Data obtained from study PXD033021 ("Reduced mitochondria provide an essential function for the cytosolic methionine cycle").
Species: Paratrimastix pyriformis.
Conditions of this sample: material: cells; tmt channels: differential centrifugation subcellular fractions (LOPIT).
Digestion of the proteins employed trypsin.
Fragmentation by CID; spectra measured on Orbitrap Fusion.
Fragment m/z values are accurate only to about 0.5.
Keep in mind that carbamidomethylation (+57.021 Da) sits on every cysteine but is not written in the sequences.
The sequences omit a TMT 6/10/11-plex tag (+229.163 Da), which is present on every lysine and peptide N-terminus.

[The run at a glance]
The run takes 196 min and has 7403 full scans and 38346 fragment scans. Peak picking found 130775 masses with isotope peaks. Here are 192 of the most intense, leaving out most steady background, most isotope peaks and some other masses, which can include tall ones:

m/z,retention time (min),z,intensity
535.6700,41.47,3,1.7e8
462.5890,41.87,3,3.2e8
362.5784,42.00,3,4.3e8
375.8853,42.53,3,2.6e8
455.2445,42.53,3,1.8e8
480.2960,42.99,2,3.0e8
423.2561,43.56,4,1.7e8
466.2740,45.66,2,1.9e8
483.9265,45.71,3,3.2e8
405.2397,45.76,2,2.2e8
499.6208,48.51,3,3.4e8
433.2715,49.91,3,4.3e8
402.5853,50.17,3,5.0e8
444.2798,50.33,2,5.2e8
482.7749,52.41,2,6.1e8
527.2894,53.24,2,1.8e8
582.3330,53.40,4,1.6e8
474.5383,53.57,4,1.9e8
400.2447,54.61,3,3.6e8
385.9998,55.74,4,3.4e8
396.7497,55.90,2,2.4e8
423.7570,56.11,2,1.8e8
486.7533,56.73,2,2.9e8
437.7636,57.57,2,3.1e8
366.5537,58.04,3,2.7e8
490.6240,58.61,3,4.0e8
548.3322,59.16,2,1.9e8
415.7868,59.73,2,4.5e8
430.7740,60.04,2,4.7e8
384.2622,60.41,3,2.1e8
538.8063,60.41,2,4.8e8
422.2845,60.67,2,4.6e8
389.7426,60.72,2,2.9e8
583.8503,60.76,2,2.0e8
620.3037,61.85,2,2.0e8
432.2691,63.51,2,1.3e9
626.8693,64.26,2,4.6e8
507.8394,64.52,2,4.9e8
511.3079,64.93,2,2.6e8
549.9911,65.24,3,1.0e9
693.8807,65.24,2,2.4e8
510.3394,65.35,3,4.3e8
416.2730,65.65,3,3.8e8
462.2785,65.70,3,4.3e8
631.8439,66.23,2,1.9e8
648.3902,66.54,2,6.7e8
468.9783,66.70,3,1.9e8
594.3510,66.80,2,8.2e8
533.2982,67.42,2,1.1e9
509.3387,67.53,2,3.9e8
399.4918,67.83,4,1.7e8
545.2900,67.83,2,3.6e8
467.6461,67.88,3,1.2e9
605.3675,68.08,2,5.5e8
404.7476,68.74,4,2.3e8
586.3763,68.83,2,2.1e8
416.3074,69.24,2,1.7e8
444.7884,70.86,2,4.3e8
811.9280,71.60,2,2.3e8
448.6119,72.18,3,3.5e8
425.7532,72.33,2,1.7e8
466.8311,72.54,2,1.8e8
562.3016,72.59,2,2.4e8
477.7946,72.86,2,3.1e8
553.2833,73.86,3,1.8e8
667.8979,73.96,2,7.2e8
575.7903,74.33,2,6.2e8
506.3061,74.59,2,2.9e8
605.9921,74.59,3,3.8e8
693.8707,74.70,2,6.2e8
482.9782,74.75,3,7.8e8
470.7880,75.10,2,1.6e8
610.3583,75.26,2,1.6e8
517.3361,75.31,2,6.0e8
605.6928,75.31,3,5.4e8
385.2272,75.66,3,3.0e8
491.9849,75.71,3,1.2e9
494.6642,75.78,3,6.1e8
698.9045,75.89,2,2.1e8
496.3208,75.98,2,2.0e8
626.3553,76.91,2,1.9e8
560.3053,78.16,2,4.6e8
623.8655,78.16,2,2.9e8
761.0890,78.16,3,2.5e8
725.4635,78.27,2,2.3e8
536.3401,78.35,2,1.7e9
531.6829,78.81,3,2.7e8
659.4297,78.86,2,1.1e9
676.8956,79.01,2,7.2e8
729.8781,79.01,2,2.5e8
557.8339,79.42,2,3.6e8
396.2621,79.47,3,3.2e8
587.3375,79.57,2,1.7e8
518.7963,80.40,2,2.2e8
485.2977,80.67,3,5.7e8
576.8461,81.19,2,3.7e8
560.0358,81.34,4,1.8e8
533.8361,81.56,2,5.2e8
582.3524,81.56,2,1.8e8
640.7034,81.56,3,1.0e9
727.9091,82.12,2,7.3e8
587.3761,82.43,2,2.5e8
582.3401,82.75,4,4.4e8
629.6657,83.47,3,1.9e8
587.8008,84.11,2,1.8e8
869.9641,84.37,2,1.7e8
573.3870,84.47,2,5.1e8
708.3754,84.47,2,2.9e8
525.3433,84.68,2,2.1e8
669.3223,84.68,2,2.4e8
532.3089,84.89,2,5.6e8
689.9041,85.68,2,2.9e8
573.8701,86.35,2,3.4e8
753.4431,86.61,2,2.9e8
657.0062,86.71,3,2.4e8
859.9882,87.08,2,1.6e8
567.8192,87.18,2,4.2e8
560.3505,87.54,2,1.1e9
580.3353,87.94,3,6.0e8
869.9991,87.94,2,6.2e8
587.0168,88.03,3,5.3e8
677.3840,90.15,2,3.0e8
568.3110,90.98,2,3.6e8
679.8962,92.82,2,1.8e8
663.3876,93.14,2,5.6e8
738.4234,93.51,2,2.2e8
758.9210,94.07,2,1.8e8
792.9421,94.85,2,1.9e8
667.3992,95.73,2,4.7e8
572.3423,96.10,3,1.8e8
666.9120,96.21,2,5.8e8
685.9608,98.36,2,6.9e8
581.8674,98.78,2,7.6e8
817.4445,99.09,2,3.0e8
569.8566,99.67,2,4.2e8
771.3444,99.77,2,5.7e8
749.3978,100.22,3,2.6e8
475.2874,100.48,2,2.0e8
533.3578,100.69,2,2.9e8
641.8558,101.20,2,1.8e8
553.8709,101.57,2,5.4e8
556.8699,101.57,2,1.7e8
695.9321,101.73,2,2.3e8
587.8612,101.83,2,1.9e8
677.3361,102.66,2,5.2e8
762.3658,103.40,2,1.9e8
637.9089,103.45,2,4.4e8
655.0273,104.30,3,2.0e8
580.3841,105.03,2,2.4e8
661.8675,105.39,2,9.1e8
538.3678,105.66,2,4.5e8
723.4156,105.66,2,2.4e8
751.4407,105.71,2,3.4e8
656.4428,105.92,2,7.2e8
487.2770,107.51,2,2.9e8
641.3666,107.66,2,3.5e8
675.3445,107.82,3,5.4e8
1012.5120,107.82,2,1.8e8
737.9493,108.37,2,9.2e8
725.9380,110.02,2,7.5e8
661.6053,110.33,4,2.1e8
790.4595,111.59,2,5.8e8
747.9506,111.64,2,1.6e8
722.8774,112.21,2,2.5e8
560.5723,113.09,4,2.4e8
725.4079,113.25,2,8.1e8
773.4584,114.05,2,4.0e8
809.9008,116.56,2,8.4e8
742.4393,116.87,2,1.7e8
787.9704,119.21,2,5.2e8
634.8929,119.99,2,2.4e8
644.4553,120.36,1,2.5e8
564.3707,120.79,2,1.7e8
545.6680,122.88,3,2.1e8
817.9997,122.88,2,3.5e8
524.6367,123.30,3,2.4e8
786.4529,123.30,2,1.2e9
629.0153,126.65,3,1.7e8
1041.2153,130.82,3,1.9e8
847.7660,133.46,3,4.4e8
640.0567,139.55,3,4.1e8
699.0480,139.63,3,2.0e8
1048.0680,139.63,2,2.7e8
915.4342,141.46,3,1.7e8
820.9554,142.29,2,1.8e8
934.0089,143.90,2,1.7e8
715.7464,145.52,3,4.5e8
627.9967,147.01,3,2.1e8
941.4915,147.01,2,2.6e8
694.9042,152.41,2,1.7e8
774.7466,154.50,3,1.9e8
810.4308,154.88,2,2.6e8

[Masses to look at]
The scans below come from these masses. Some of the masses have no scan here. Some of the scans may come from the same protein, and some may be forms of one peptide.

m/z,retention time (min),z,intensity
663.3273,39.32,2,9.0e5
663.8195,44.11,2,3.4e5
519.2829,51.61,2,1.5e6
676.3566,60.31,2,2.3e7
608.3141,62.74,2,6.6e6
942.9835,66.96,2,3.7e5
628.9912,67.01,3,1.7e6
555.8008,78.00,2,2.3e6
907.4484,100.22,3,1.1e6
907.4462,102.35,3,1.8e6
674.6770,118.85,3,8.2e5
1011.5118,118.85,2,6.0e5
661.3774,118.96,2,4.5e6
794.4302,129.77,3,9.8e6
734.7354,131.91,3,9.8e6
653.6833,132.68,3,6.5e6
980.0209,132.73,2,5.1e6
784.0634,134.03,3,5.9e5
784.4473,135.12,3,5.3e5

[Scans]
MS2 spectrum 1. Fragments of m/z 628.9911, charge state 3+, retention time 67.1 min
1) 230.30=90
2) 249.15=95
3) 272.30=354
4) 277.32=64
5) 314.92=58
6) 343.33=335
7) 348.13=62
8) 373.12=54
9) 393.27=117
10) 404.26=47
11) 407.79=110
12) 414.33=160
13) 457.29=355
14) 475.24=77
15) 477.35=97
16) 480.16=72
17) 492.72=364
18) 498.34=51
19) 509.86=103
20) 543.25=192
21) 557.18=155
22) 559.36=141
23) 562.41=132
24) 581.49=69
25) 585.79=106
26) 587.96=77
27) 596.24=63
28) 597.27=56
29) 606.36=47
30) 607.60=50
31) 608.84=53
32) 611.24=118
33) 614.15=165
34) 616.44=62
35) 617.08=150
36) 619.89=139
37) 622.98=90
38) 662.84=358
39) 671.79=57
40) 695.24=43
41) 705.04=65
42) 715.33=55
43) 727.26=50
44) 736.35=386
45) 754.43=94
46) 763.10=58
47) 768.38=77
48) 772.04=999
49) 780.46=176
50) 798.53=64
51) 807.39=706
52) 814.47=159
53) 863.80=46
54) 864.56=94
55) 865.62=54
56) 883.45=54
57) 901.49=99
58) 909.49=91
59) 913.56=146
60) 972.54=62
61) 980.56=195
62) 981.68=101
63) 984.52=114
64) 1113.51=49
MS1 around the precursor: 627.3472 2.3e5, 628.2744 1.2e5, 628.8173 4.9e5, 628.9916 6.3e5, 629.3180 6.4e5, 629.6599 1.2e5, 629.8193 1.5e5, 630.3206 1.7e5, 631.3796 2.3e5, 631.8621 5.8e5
Candidate peptides: {"AGAAQADVAEGTAEAAPR": "confident, 99%"}
From: S-adenosyl-L-methionine-dependent methyltransferases superfamily protein (PAPYR_4433, A0ABQ8UN05)
Peak labels:
| m/z | ion |
|---|---|
| 272.30 | y2 |
| 343.33 | y3 |
| 414.33 | y4 |
| 543.25 | y5 |
| 614.15 | y6 |
| 715.33 | y7 |
| 901.49 | y9 |
| 972.54 | y10 |
| 814.47 | b7 |
| 407.79 | b7++ |
| 913.56 | b8 |
| 457.29 | b8++ |
| 984.52 | b9 |
| 492.72 | b9++ |
| 1113.51 | b10 |
| 557.18 | b10++ |
| 585.79 | b11++ |
| 671.79 | b13++ |
| 736.35 | b14++ |
| 772.04 | b15++ |
| 807.39 | b16++ |
| 754.43 | y8-H2O |
| 883.45 | y9-H2O |
| 662.84 | b13-H2O++ |
| 763.10 | b15-H2O++ |
| 798.53 | b16-H2O++ |
| 622.98 | precursor-H2O+++ |

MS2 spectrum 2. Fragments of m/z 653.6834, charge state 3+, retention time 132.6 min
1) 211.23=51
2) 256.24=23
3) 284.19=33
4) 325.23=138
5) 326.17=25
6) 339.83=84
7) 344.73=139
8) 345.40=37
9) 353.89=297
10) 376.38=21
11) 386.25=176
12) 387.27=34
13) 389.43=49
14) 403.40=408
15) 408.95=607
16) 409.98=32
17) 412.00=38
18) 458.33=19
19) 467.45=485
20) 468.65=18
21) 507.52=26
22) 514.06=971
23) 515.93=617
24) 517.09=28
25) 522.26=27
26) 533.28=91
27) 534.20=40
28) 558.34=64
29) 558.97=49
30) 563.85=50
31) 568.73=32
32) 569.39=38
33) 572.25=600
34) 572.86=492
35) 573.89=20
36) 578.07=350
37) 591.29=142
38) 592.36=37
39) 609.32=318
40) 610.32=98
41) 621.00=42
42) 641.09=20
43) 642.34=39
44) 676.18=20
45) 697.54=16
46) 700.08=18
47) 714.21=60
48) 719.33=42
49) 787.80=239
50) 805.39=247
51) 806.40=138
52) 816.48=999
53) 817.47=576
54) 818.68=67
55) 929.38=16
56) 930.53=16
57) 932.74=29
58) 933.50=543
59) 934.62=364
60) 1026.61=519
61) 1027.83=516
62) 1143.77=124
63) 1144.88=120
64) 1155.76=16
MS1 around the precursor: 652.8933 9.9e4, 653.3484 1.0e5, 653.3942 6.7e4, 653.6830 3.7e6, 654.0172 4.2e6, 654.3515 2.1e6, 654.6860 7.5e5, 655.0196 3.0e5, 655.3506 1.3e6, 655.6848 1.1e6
Candidate peptides: {"EYSPVQPLPWFPNR": "confident, 99%"}
From: S-adenosyl-L-methionine-dependent methyltransferases superfamily protein (PAPYR_4433, A0ABQ8UN05)
Peak labels:
| m/z | ion |
|---|---|
| 386.25 | y3 |
| 533.28 | y4 |
| 816.48 | y6 |
| 408.95 | y6++ |
| 1026.61 | y8 |
| 514.06 | y8++ |
| 578.07 | y9++ |
| 676.18 | y11++ |
| 522.26 | b2 |
| 609.32 | b3 |
| 353.89 | b4++ |
| 805.39 | b5 |
| 403.40 | b5++ |
| 933.50 | b6 |
| 467.45 | b6++ |
| 515.93 | b7++ |
| 1143.77 | b8 |
| 572.25 | b8++ |
| 621.00 | b9++ |
| 787.80 | b11++ |
| 591.29 | b3-H2O |
| 387.27 | y3 iso1 |
| 534.20 | y4 iso1 |
| 592.36 | b3-H2O iso1 |
| 610.32 | b3 iso1 |
| 806.40 | b5 iso1 |
| 817.47 | y6 iso1 |
| 934.62 | b6 iso1 |

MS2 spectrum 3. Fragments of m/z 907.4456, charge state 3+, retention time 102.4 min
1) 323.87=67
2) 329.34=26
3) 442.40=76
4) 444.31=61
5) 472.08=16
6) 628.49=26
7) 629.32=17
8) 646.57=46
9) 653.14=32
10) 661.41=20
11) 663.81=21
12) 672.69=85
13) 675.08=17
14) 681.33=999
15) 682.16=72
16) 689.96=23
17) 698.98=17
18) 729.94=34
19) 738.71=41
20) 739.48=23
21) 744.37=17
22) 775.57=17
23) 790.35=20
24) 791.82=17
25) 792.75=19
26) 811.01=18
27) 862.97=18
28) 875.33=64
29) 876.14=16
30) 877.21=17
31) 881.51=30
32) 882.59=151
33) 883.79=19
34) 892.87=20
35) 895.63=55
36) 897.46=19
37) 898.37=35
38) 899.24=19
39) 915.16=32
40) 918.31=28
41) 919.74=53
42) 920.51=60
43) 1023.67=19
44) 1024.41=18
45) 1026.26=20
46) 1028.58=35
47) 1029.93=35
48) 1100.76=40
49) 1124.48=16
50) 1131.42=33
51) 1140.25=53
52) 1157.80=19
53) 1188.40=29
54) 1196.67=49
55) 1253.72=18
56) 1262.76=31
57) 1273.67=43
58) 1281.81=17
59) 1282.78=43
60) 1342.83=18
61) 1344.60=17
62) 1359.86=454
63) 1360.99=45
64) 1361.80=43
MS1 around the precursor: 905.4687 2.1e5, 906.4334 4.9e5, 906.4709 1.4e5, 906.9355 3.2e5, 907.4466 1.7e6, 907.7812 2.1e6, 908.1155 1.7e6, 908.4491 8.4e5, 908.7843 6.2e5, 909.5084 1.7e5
Candidate peptides: {"VLPNNDFAGSN[Deamidated]GCVIGNDSDLRR": "confident, 99%"}
From: S-adenosyl-L-methionine-dependent methyltransferases superfamily protein (PAPYR_4433, A0ABQ8UN05)
Peak labels:
| m/z | ion |
|---|---|
| 444.31 | y3 |
| 646.57 | y5 |
| 323.87 | y5++ |
| 653.14 | y11++ |
| 681.33 | y12++ |
| 1140.25 | y21++ |
| 1196.67 | y22++ |
| 329.34 | b1 |
| 442.40 | b2 |
| 882.59 | b6 |
| 1100.76 | b8 |
| 1359.86 | b11 |
| 1273.67 | b22++ |
| 628.49 | y5-H2O |
| 672.69 | y12-H2O++ |
| 1360.99 | b11 iso1 |

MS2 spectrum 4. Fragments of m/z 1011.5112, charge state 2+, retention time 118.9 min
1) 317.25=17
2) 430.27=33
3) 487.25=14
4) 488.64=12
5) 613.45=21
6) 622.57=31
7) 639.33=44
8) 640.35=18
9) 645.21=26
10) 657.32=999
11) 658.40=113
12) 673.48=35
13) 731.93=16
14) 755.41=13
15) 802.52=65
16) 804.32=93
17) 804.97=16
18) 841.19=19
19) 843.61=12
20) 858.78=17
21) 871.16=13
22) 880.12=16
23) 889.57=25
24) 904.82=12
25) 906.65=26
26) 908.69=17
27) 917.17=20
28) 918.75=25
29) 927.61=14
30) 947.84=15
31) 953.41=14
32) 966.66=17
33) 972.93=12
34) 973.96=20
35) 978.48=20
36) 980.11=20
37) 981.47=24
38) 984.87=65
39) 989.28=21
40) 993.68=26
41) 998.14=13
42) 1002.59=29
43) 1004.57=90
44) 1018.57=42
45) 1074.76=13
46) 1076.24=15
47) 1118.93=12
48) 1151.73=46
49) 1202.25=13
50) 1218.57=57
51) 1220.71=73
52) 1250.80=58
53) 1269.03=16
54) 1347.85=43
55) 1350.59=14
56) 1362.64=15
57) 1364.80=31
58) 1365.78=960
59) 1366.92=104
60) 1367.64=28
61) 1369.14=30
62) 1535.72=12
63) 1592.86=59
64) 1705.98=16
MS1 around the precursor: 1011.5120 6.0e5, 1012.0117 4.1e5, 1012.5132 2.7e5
Candidate peptides: {"SIGWESDFVDPQTGVR": "confident, 99%"}
From: Uncharacterized protein (PAPYR_11333, A0ABQ8U3Z9)
Peak labels:
| m/z | ion |
|---|---|
| 657.32 | y6 |
| 1018.57 | y9 |
| 1220.71 | y11 |
| 1592.86 | y14 |
| 430.27 | b2 |
| 673.48 | b4 |
| 802.52 | b5 |
| 889.57 | b6 |
| 1004.57 | b7 |
| 1151.73 | b8 |
| 1250.80 | b9 |
| 1365.78 | b10 |
| 1347.85 | b10-H2O |
| 1002.59 | precursor-H2O++ |
| 658.40 | y6 iso1 |
| 1366.92 | b10 iso1 |

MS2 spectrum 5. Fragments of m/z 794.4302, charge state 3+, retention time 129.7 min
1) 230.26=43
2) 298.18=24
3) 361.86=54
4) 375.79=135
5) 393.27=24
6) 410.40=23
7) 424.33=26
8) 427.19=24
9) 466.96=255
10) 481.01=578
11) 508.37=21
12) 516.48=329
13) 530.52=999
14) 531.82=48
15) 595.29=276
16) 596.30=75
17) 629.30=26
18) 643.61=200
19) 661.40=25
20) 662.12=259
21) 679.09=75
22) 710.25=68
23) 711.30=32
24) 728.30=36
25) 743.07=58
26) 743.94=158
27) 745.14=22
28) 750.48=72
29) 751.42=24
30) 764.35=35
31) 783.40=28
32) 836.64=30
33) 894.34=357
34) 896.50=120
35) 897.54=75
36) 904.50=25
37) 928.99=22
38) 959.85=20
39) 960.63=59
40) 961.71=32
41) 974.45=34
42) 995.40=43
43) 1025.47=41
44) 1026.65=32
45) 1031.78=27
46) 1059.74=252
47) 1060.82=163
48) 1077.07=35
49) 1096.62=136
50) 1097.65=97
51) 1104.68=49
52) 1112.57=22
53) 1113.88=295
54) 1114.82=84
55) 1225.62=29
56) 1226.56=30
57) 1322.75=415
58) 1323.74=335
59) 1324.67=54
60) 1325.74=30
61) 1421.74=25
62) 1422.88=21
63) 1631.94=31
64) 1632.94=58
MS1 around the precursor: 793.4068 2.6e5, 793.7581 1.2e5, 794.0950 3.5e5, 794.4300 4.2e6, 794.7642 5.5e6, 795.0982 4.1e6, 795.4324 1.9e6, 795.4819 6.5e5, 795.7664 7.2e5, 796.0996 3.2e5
Candidate peptides: {"YKPLVPEAEWDCFLR": "confident, 99%"}
From: S-adenosyl-L-methionine-dependent methyltransferases superfamily protein (PAPYR_4433, A0ABQ8UN05)
Peak labels:
| m/z | ion |
|---|---|
| 595.29 | y4 |
| 298.18 | y4++ |
| 710.25 | y5 |
| 896.50 | y6 |
| 1025.47 | y7 |
| 1096.62 | y8 |
| 1225.62 | y9 |
| 1322.75 | y10 |
| 662.12 | y10++ |
| 1421.74 | y11 |
| 1631.94 | y13 |
| 393.27 | b1 |
| 750.48 | b2 |
| 375.79 | b2++ |
| 424.33 | b3++ |
| 960.63 | b4 |
| 481.01 | b4++ |
| 1059.74 | b5 |
| 530.52 | b5++ |
| 643.61 | b7++ |
| 679.09 | b8++ |
| 743.94 | b9++ |
| 836.64 | b10++ |
| 894.34 | b11++ |
| 596.30 | y4 iso1 |
| 751.42 | b2 iso1 |
| 897.54 | y6 iso1 |
| 961.71 | b4 iso1 |
| 1026.65 | y7 iso1 |
| 1060.82 | b5 iso1 |
| 1097.65 | y8 iso1 |
| 1323.74 | y10 iso1 |
| 1422.88 | y11 iso1 |

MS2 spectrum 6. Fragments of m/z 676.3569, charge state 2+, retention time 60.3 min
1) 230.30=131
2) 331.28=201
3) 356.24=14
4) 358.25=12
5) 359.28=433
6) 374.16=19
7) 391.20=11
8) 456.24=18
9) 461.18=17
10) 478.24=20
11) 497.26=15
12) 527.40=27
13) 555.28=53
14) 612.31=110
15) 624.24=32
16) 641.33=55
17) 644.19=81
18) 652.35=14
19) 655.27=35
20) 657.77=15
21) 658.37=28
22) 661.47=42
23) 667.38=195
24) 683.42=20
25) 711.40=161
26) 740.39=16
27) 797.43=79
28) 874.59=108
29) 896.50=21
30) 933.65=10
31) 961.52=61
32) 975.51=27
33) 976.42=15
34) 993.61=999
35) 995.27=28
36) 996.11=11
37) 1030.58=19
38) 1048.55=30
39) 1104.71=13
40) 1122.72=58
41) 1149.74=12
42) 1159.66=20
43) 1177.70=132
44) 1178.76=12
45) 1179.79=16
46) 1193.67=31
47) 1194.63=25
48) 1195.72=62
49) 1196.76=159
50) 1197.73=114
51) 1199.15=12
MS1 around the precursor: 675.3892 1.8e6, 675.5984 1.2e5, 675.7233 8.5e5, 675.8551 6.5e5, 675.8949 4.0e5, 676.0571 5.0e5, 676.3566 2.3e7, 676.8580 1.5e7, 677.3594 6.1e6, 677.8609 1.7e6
Candidate peptides: {"EPVGVYSSER": "confident, 99%"}
From: S-adenosyl-L-methionine-dependent methyltransferases superfamily protein (PAPYR_4433, A0ABQ8UN05)
Peak labels:
| m/z | ion |
|---|---|
| 641.33 | y5 |
| 797.43 | y7 |
| 896.50 | y8 |
| 993.61 | y9 |
| 359.28 | b1 |
| 555.28 | b3 |
| 612.31 | b4 |
| 711.40 | b5 |
| 874.59 | b6 |
| 961.52 | b7 |
| 1048.55 | b8 |
| 1177.70 | b9 |
| 624.24 | y5-NH3 |
| 975.51 | y9-H2O |
| 331.28 | a1 |
| 527.40 | a3 |
| 683.42 | a5 |
| 667.38 | precursor-H2O++ |
| 1178.76 | b9 iso1 |

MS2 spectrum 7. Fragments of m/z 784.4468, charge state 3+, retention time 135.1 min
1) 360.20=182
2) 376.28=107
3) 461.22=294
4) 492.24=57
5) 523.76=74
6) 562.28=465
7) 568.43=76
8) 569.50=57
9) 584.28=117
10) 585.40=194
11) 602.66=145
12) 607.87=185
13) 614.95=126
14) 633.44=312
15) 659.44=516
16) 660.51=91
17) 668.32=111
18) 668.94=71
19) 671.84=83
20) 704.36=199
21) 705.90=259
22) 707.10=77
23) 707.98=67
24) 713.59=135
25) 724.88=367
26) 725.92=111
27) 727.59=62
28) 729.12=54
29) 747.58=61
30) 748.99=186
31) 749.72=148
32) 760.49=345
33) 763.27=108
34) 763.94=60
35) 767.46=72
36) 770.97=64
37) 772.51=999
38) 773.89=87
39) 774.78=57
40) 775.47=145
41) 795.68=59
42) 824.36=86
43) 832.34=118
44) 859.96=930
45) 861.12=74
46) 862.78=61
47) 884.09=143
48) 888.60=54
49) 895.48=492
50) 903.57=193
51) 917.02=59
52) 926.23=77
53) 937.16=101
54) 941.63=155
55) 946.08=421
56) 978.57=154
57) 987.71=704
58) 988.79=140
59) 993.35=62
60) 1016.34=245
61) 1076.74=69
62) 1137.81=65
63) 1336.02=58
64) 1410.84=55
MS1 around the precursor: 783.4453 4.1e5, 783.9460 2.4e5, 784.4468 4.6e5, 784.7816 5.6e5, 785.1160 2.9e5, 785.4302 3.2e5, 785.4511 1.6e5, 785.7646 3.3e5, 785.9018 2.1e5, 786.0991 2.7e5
Candidate peptides: {"QQVPLPTAASLLAQAATTGQR": "confident, 99%"}
From: Uncharacterized protein (PAPYR_11333, A0ABQ8U3Z9)
Peak labels:
| m/z | ion |
|---|---|
| 360.20 | y3 |
| 461.22 | y4 |
| 562.28 | y5 |
| 633.44 | y6 |
| 704.36 | y7 |
| 832.34 | y8 |
| 903.57 | y9 |
| 884.09 | y18++ |
| 585.40 | b3 |
| 668.32 | b11++ |
| 724.88 | b12++ |
| 760.49 | b13++ |
| 824.36 | b14++ |
| 859.96 | b15++ |
| 895.48 | b16++ |
| 946.08 | b17++ |
| 659.44 | b11-H2O++ |
| 937.16 | b17-H2O++ |
| 987.71 | b18-H2O++ |
| 767.46 | a5 |

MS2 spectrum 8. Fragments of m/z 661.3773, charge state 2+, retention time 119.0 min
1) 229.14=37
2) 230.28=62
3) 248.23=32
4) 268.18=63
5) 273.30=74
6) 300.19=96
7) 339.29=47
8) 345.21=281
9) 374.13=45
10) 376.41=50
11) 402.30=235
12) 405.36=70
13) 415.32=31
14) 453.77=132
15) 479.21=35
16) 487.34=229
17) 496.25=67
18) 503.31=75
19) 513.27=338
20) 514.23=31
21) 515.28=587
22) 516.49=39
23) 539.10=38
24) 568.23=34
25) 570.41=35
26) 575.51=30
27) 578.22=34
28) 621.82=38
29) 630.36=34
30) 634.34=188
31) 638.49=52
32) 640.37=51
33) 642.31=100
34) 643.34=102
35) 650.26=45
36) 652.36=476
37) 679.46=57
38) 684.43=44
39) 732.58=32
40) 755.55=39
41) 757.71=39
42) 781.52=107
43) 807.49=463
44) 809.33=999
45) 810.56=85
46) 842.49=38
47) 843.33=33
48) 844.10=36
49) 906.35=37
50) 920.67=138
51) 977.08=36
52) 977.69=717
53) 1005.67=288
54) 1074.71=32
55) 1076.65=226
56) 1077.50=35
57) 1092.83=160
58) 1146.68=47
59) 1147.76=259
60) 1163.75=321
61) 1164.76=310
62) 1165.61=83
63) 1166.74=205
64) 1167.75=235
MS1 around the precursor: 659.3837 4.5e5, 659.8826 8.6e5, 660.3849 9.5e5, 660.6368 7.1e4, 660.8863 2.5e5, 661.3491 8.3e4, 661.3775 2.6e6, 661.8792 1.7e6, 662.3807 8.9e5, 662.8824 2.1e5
Candidate peptides: {"DGLFFPVAAR": "confident, 99%"}
From: Amino acid transporter (PAPYR_111, A0ABQ8UUV7)
Peak labels:
| m/z | ion |
|---|---|
| 513.27 | y5 |
| 807.49 | y7 |
| 920.67 | y8 |
| 977.69 | y9 |
| 345.21 | b1 |
| 402.30 | b2 |
| 515.28 | b3 |
| 809.33 | b5 |
| 906.35 | b6 |
| 1005.67 | b7 |
| 1076.65 | b8 |
| 1147.76 | b9 |
| 229.14 | y2-NH3 |
| 300.19 | y3-NH3 |
| 496.25 | y5-NH3 |
| 643.34 | y6-NH3 |
| 374.13 | a2 |
| 487.34 | a3 |
| 634.34 | a4 |
| 781.52 | a5 |
| 652.36 | precursor-H2O++ |
| 514.23 | y5 iso1 |
| 1077.50 | b8 iso1 |

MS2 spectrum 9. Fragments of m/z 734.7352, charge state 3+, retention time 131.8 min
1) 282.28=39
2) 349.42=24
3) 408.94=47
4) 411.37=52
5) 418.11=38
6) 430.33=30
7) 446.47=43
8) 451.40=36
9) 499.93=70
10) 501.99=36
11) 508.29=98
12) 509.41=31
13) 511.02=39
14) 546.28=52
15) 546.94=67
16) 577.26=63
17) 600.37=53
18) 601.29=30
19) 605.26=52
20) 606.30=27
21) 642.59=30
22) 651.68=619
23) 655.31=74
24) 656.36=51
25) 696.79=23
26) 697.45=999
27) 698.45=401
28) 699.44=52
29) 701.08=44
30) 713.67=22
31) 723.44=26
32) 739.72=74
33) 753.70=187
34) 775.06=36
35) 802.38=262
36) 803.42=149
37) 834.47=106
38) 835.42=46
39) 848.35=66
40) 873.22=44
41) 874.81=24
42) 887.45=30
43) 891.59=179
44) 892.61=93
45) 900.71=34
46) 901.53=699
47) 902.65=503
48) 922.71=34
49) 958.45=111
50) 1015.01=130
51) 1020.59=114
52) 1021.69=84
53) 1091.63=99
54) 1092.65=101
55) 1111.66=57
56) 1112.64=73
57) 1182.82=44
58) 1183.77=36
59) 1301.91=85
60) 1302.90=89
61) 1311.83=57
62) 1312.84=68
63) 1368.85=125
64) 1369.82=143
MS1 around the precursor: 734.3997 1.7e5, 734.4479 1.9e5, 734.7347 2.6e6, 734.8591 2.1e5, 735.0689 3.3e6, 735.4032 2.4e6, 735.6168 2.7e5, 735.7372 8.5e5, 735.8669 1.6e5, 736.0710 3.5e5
Candidate peptides: {"YDFFVPIAEGHPGLAAIR": "confident, 99%"}
From: S-adenosyl-L-methionine-dependent methyltransferases superfamily protein (PAPYR_4433, A0ABQ8UN05)
Peak labels:
| m/z | ion |
|---|---|
| 430.33 | y4 |
| 600.37 | y6 |
| 697.45 | y7 |
| 349.42 | y7++ |
| 834.47 | y8 |
| 891.59 | y9 |
| 446.47 | y9++ |
| 1020.59 | y10 |
| 1091.63 | y11 |
| 546.28 | y11++ |
| 1301.91 | y13 |
| 651.68 | y13++ |
| 701.08 | y14++ |
| 508.29 | b2 |
| 655.31 | b3 |
| 802.38 | b4 |
| 901.53 | b5 |
| 1111.66 | b7 |
| 1182.82 | b8 |
| 1311.83 | b9 |
| 1368.85 | b10 |
| 753.70 | b11++ |
| 922.71 | b15++ |
| 958.45 | b16++ |
| 1015.01 | b17++ |
| 509.41 | b2 iso1 |
| 698.45 | y7 iso1 |
| 803.42 | b4 iso1 |
| 835.42 | y8 iso1 |
| 892.61 | y9 iso1 |
| 902.65 | b5 iso1 |
| 1021.69 | y10 iso1 |
| 1183.77 | b8 iso1 |

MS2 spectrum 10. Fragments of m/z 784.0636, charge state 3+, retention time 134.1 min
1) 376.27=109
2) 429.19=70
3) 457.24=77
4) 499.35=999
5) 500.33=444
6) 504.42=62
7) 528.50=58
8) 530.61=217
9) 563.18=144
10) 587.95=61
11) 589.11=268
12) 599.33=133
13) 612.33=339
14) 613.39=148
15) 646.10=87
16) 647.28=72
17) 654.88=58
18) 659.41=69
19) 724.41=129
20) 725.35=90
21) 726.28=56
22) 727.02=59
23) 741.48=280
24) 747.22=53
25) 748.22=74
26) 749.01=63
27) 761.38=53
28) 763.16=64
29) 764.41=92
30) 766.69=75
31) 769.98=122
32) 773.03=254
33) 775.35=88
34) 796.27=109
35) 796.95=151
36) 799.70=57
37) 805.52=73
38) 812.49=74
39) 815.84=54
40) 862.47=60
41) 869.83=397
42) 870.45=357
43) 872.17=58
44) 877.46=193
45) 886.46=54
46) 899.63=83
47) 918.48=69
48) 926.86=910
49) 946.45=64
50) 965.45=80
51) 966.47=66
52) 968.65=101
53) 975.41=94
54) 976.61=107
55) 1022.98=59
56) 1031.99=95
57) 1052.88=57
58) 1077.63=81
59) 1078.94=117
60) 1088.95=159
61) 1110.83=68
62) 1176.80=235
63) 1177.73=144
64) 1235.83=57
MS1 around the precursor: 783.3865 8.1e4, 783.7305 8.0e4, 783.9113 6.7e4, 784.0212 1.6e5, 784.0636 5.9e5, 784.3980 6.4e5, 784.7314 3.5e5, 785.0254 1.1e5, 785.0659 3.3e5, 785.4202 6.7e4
Candidate peptides: {"NCPYLSLVDCSAELPNLR": "confident, 99%"}
From: S-adenosyl-L-methionine-dependent methyltransferases superfamily protein (PAPYR_4433, A0ABQ8UN05)
Peak labels:
| m/z | ion |
|---|---|
| 499.35 | y4 |
| 612.33 | y5 |
| 741.48 | y6 |
| 812.49 | y7 |
| 899.63 | y8 |
| 530.61 | y9++ |
| 587.95 | y10++ |
| 504.42 | b2 |
| 764.41 | b4 |
| 877.46 | b5 |
| 1077.63 | b7 |
| 1176.80 | b8 |
| 769.98 | b11++ |
| 805.52 | b12++ |
| 869.83 | b13++ |
| 926.86 | b14++ |
| 975.41 | b15++ |
| 1031.99 | b16++ |
| 1088.95 | b17++ |
| 724.41 | y6-NH3 |
| 946.45 | b6-H2O |
| 500.33 | y4 iso1 |
| 613.39 | y5 iso1 |
| 1177.73 | b8 iso1 |

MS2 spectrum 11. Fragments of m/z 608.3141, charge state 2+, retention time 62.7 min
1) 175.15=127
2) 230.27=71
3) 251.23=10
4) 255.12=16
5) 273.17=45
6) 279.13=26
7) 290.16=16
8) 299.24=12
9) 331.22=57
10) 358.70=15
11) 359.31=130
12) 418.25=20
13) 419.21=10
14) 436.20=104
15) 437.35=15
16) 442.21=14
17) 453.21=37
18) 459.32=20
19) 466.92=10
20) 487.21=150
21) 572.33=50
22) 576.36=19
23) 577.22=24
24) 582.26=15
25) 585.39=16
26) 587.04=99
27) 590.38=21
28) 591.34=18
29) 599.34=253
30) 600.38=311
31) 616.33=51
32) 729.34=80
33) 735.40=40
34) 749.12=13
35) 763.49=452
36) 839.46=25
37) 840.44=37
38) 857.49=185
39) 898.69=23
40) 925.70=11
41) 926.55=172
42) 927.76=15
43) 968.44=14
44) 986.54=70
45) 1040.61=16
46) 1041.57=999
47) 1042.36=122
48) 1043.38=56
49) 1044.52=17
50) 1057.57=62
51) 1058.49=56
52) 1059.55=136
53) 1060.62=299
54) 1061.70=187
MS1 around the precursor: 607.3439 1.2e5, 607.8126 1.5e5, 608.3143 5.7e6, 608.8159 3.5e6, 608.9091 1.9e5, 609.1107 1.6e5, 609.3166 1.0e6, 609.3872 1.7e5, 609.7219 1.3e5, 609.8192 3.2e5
Candidate peptides: {"EQLYYDR": "confident, 99%"}
From: S-adenosyl-L-methionine-dependent methyltransferases superfamily protein (PAPYR_4433, A0ABQ8UN05)
Peak labels:
| m/z | ion |
|---|---|
| 175.15 | y1 |
| 290.16 | y2 |
| 453.21 | y3 |
| 616.33 | y4 |
| 729.34 | y5 |
| 857.49 | y6 |
| 359.31 | b1 |
| 487.21 | b2 |
| 600.38 | b3 |
| 763.49 | b4 |
| 926.55 | b5 |
| 1041.57 | b6 |
| 273.17 | y2-NH3 |
| 436.20 | y3-NH3 |
| 839.46 | y6-H2O |
| 840.44 | y6-NH3 |
| 331.22 | a1 |
| 572.33 | a3 |
| 735.40 | a4 |
| 437.35 | y3-NH3 iso1 |

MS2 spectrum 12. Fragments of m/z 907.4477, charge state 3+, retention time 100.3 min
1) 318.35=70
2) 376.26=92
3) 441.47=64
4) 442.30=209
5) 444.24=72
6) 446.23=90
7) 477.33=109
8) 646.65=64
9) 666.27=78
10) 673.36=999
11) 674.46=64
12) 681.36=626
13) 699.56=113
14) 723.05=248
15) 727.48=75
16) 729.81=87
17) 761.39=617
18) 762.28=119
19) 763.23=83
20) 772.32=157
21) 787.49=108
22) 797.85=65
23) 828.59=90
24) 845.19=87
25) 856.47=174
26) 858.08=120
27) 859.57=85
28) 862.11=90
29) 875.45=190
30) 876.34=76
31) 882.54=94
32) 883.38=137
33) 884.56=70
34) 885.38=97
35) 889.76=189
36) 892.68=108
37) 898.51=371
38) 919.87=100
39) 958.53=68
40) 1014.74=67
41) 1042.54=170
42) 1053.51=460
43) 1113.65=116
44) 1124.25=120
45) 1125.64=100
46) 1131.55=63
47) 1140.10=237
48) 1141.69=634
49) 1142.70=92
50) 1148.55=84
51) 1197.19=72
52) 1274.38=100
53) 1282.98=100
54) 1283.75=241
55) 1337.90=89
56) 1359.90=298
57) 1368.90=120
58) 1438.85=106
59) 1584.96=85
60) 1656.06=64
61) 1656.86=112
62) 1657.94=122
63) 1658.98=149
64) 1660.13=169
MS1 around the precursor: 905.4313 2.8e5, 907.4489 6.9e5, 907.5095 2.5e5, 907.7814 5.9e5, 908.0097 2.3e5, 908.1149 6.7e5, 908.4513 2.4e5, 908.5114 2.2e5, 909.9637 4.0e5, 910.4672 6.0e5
The same precursor as scan 3, but 2 min earlier. The peaks in common include scan 3's b2, b6, y3, y12++ and y21++.
Candidate peptides: {"VLPNNDFAGSN[Deamidated]GCVIGNDSDLRR": "likely, 75%"}
From: S-adenosyl-L-methionine-dependent methyltransferases superfamily protein (PAPYR_4433, A0ABQ8UN05), if the peptide is right
Peak labels:
| m/z | ion |
|---|---|
| 444.24 | y3 |
| 761.39 | y6 |
| 875.45 | y7 |
| 681.36 | y12++ |
| 919.87 | y17++ |
| 1140.10 | y21++ |
| 442.30 | b2 |
| 882.54 | b6 |
| 729.81 | y13-H2O++ |
| 762.28 | y6 iso1 |
| 876.34 | y7 iso1 |

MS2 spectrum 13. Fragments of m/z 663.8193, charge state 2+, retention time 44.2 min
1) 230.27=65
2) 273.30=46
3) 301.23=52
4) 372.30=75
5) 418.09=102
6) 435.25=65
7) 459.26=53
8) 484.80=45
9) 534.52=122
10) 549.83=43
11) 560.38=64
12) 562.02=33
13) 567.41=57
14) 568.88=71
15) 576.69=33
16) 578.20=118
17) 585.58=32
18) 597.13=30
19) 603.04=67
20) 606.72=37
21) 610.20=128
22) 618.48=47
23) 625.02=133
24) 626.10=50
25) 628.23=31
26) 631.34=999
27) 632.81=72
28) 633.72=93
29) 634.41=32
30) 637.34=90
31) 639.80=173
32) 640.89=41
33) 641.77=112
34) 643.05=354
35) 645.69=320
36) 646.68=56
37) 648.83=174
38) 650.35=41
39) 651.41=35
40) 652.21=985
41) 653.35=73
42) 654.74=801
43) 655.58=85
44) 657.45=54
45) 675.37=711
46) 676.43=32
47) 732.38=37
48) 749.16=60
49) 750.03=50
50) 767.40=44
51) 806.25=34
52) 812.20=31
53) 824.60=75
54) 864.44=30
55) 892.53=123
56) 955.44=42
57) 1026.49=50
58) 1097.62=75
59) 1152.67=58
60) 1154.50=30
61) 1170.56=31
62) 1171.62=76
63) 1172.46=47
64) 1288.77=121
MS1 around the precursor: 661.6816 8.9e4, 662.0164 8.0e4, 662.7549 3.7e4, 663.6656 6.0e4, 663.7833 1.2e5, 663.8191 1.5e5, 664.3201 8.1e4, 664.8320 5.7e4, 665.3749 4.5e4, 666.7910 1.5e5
Candidate peptides: {"AASTN[Deamidated]GCPYR": "confident, 99%"}
From: S-adenosyl-L-methionine-dependent methyltransferases superfamily protein (PAPYR_4433, A0ABQ8UN05)
Peak labels:
| m/z | ion |
|---|---|
| 435.25 | y3 |
| 652.21 | y5 |
| 767.40 | y6 |
| 955.44 | y8 |
| 1026.49 | y9 |
| 301.23 | b1 |
| 372.30 | b2 |
| 459.26 | b3 |
| 560.38 | b4 |
| 675.37 | b5 |
| 732.38 | b6 |
| 892.53 | b7 |
| 1152.67 | b9 |
| 418.09 | y3-NH3 |
| 578.20 | y4-NH3 |
| 657.45 | b5-H2O |
| 273.30 | a1 |
| 864.44 | a7 |
| 654.74 | precursor-H2O++ |
| 653.35 | y5 iso1 |
| 676.43 | b5 iso1 |

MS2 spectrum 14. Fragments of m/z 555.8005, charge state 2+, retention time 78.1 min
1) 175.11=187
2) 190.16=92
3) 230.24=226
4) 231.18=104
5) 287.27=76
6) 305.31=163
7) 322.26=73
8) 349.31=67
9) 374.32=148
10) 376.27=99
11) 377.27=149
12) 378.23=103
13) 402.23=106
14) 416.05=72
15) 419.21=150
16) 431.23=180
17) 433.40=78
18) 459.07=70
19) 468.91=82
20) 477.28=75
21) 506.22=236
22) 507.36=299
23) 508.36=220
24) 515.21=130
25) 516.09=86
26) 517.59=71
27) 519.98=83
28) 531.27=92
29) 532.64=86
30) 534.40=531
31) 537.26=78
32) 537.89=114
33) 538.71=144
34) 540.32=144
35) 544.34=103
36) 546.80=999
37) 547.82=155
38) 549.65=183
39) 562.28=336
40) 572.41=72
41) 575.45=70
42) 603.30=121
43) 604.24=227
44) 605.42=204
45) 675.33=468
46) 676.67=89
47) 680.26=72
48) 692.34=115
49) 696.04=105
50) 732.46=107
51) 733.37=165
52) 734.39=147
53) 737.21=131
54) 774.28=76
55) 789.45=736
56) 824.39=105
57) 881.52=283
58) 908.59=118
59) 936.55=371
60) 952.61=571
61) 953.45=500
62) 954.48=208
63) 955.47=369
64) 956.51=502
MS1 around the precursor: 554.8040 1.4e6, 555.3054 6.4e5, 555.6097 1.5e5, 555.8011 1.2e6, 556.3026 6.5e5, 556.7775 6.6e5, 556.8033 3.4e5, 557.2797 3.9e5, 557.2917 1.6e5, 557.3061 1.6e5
Candidate peptides: {"GSGMLNFR": "confident, 99%"}
From: Amino acid transporter (PAPYR_111, A0ABQ8UUV7)
Peak labels:
| m/z | ion |
|---|---|
| 175.11 | y1 |
| 322.26 | y2 |
| 680.26 | y5 |
| 824.39 | y7 |
| 287.27 | b1 |
| 374.32 | b2 |
| 431.23 | b3 |
| 562.28 | b4 |
| 675.33 | b5 |
| 789.45 | b6 |
| 936.55 | b7 |
| 419.21 | y3-NH3 |
| 544.34 | b4-H2O |
| 546.80 | precursor-H2O++ |

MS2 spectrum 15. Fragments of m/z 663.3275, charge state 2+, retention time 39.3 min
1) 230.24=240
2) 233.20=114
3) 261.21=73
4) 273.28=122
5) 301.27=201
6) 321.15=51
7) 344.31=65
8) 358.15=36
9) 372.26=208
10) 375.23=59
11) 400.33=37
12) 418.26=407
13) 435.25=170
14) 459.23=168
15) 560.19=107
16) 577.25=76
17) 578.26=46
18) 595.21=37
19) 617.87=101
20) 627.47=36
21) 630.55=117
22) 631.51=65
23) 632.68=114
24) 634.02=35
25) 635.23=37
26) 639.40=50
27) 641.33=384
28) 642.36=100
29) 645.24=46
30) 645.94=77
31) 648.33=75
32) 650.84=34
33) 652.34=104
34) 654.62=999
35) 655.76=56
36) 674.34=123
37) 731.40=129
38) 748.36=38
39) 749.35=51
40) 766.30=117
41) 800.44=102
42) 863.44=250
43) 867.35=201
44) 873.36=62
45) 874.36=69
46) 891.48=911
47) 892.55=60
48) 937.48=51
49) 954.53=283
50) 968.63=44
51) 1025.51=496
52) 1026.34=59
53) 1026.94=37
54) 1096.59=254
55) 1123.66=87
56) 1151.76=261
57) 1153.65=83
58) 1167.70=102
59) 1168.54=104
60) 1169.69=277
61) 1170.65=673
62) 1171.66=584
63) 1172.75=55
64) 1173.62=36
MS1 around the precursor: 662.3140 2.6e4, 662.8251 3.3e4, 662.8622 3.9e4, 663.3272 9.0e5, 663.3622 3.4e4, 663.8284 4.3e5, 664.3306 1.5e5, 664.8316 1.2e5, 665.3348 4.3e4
Relative to scan 13, this peptide measures about 0.98 Da lighter. The peaks in common include scan 13's b1, b2, b3, b4, y3 and y5.
Candidate peptides: {"AASTNGCPYR": "confident, 99%"}
From: S-adenosyl-L-methionine-dependent methyltransferases superfamily protein (PAPYR_4433, A0ABQ8UN05)
Peak labels:
| m/z | ion |
|---|---|
| 435.25 | y3 |
| 595.21 | y4 |
| 652.34 | y5 |
| 766.30 | y6 |
| 867.35 | y7 |
| 954.53 | y8 |
| 1025.51 | y9 |
| 301.27 | b1 |
| 372.26 | b2 |
| 459.23 | b3 |
| 560.19 | b4 |
| 674.34 | b5 |
| 731.40 | b6 |
| 891.48 | b7 |
| 321.15 | y2-NH3 |
| 418.26 | y3-NH3 |
| 577.25 | y4-H2O |
| 635.23 | y5-NH3 |
| 748.36 | y6-H2O |
| 749.35 | y6-NH3 |
| 937.48 | y8-NH3 |
| 873.36 | b7-H2O |
| 874.36 | b7-NH3 |
| 273.28 | a1 |
| 344.31 | a2 |
| 863.44 | a7 |
| 654.62 | precursor-H2O++ |
| 892.55 | b7 iso1 |
| 1026.34 | y9 iso1 |

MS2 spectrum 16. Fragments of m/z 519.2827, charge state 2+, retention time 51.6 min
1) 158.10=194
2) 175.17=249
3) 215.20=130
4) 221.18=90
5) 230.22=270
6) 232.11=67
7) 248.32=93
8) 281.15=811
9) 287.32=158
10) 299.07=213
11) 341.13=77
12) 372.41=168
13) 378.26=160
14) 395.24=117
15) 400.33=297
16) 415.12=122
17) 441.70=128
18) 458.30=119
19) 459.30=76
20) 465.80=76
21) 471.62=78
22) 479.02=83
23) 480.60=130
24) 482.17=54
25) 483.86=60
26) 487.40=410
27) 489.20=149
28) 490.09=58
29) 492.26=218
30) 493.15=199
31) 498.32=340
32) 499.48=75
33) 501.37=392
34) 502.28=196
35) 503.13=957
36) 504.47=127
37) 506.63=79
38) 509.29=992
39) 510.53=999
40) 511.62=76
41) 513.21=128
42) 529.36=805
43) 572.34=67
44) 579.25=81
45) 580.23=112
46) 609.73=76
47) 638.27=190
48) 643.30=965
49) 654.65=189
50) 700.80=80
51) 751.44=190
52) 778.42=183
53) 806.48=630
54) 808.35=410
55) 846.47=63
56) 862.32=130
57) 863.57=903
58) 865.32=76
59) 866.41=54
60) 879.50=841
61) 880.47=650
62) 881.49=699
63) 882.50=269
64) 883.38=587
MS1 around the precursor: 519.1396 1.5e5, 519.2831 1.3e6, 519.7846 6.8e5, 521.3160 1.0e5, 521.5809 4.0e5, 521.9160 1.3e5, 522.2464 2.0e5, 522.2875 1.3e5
Candidate peptides: {"GLENYGR": "confident, 99%"}
From: CBM20 domain-containing protein (PAPYR_6233, A0ABQ8UMY8)
Peak labels:
| m/z | ion |
|---|---|
| 175.17 | y1 |
| 232.11 | y2 |
| 395.24 | y3 |
| 509.29 | y4 |
| 638.27 | y5 |
| 751.44 | y6 |
| 287.32 | b1 |
| 400.33 | b2 |
| 529.36 | b3 |
| 643.30 | b4 |
| 806.48 | b5 |
| 863.57 | b6 |
| 158.10 | y1-NH3 |
| 215.20 | y2-NH3 |
| 378.26 | y3-NH3 |
| 492.26 | y4-NH3 |
| 846.47 | b6-NH3 |
| 372.41 | a2 |
| 501.37 | a3 |
| 778.42 | a5 |
| 510.53 | precursor-H2O++ |

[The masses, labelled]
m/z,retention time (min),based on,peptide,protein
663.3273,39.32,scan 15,AASTNGCPYR,S-adenosyl-L-methionine-dependent methyltransferases superfamily protein (A0ABQ8UN05)
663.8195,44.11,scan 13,AASTN[Deamidated]GCPYR,S-adenosyl-L-methionine-dependent methyltransferases superfamily protein (A0ABQ8UN05)
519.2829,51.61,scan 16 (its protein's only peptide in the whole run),GLENYGR,CBM20 domain-containing protein (A0ABQ8UMY8) (rests on one peptide)
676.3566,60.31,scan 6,EPVGVYSSER,S-adenosyl-L-methionine-dependent methyltransferases superfamily protein (A0ABQ8UN05)
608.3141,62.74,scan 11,EQLYYDR,S-adenosyl-L-methionine-dependent methyltransferases superfamily protein (A0ABQ8UN05)
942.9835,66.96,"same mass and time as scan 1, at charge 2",AGAAQADVAEGTAEAAPR,S-adenosyl-L-methionine-dependent methyltransferases superfamily protein (A0ABQ8UN05)
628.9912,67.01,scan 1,AGAAQADVAEGTAEAAPR,S-adenosyl-L-methionine-dependent methyltransferases superfamily protein (A0ABQ8UN05)
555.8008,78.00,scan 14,GSGMLNFR,Amino acid transporter (A0ABQ8UUV7)
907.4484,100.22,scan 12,VLPNNDFAGSN[Deamidated]GCVIGNDSDLRR (uncertain),"S-adenosyl-L-methionine-dependent methyltransferases superfamily protein (A0ABQ8UN05), if the peptide is right"
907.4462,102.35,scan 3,VLPNNDFAGSN[Deamidated]GCVIGNDSDLRR,S-adenosyl-L-methionine-dependent methyltransferases superfamily protein (A0ABQ8UN05)
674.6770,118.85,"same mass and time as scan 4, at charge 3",SIGWESDFVDPQTGVR,Uncharacterized protein (A0ABQ8U3Z9)
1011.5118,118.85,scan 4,SIGWESDFVDPQTGVR,Uncharacterized protein (A0ABQ8U3Z9)
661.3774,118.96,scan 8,DGLFFPVAAR,Amino acid transporter (A0ABQ8UUV7)
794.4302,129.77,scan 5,YKPLVPEAEWDCFLR,S-adenosyl-L-methionine-dependent methyltransferases superfamily protein (A0ABQ8UN05)
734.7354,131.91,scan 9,YDFFVPIAEGHPGLAAIR,S-adenosyl-L-methionine-dependent methyltransferases superfamily protein (A0ABQ8UN05)
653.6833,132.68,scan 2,EYSPVQPLPWFPNR,S-adenosyl-L-methionine-dependent methyltransferases superfamily protein (A0ABQ8UN05)
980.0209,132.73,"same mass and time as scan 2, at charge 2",EYSPVQPLPWFPNR,S-adenosyl-L-methionine-dependent methyltransferases superfamily protein (A0ABQ8UN05)
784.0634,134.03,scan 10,NCPYLSLVDCSAELPNLR,S-adenosyl-L-methionine-dependent methyltransferases superfamily protein (A0ABQ8UN05)
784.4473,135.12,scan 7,QQVPLPTAASLLAQAATTGQR,Uncharacterized protein (A0ABQ8U3Z9)

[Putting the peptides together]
- Scans 1, 2, 3, 5, 6, 9, 10, 11, 13 and 15: 9 peptides of S-adenosyl-L-methionine-dependent methyltransferases superfamily protein (PAPYR_4433, A0ABQ8UN05). These scans cover residues 63-77, 119-132, 206-228, 266-272, 346-363, 375-384, 533-550, 667-684 and 744-753 of its 889 residues. Scan 12 may belong here too.
- Scans 4 and 7: 2 peptides of Uncharacterized protein (PAPYR_11333, A0ABQ8U3Z9). These scans cover residues 281-296 and 379-399 of its 475 residues.
- Scans 8 and 14: 2 peptides of Amino acid transporter (PAPYR_111, A0ABQ8UUV7). These scans cover residues 215-222 and 367-376 of its 510 residues.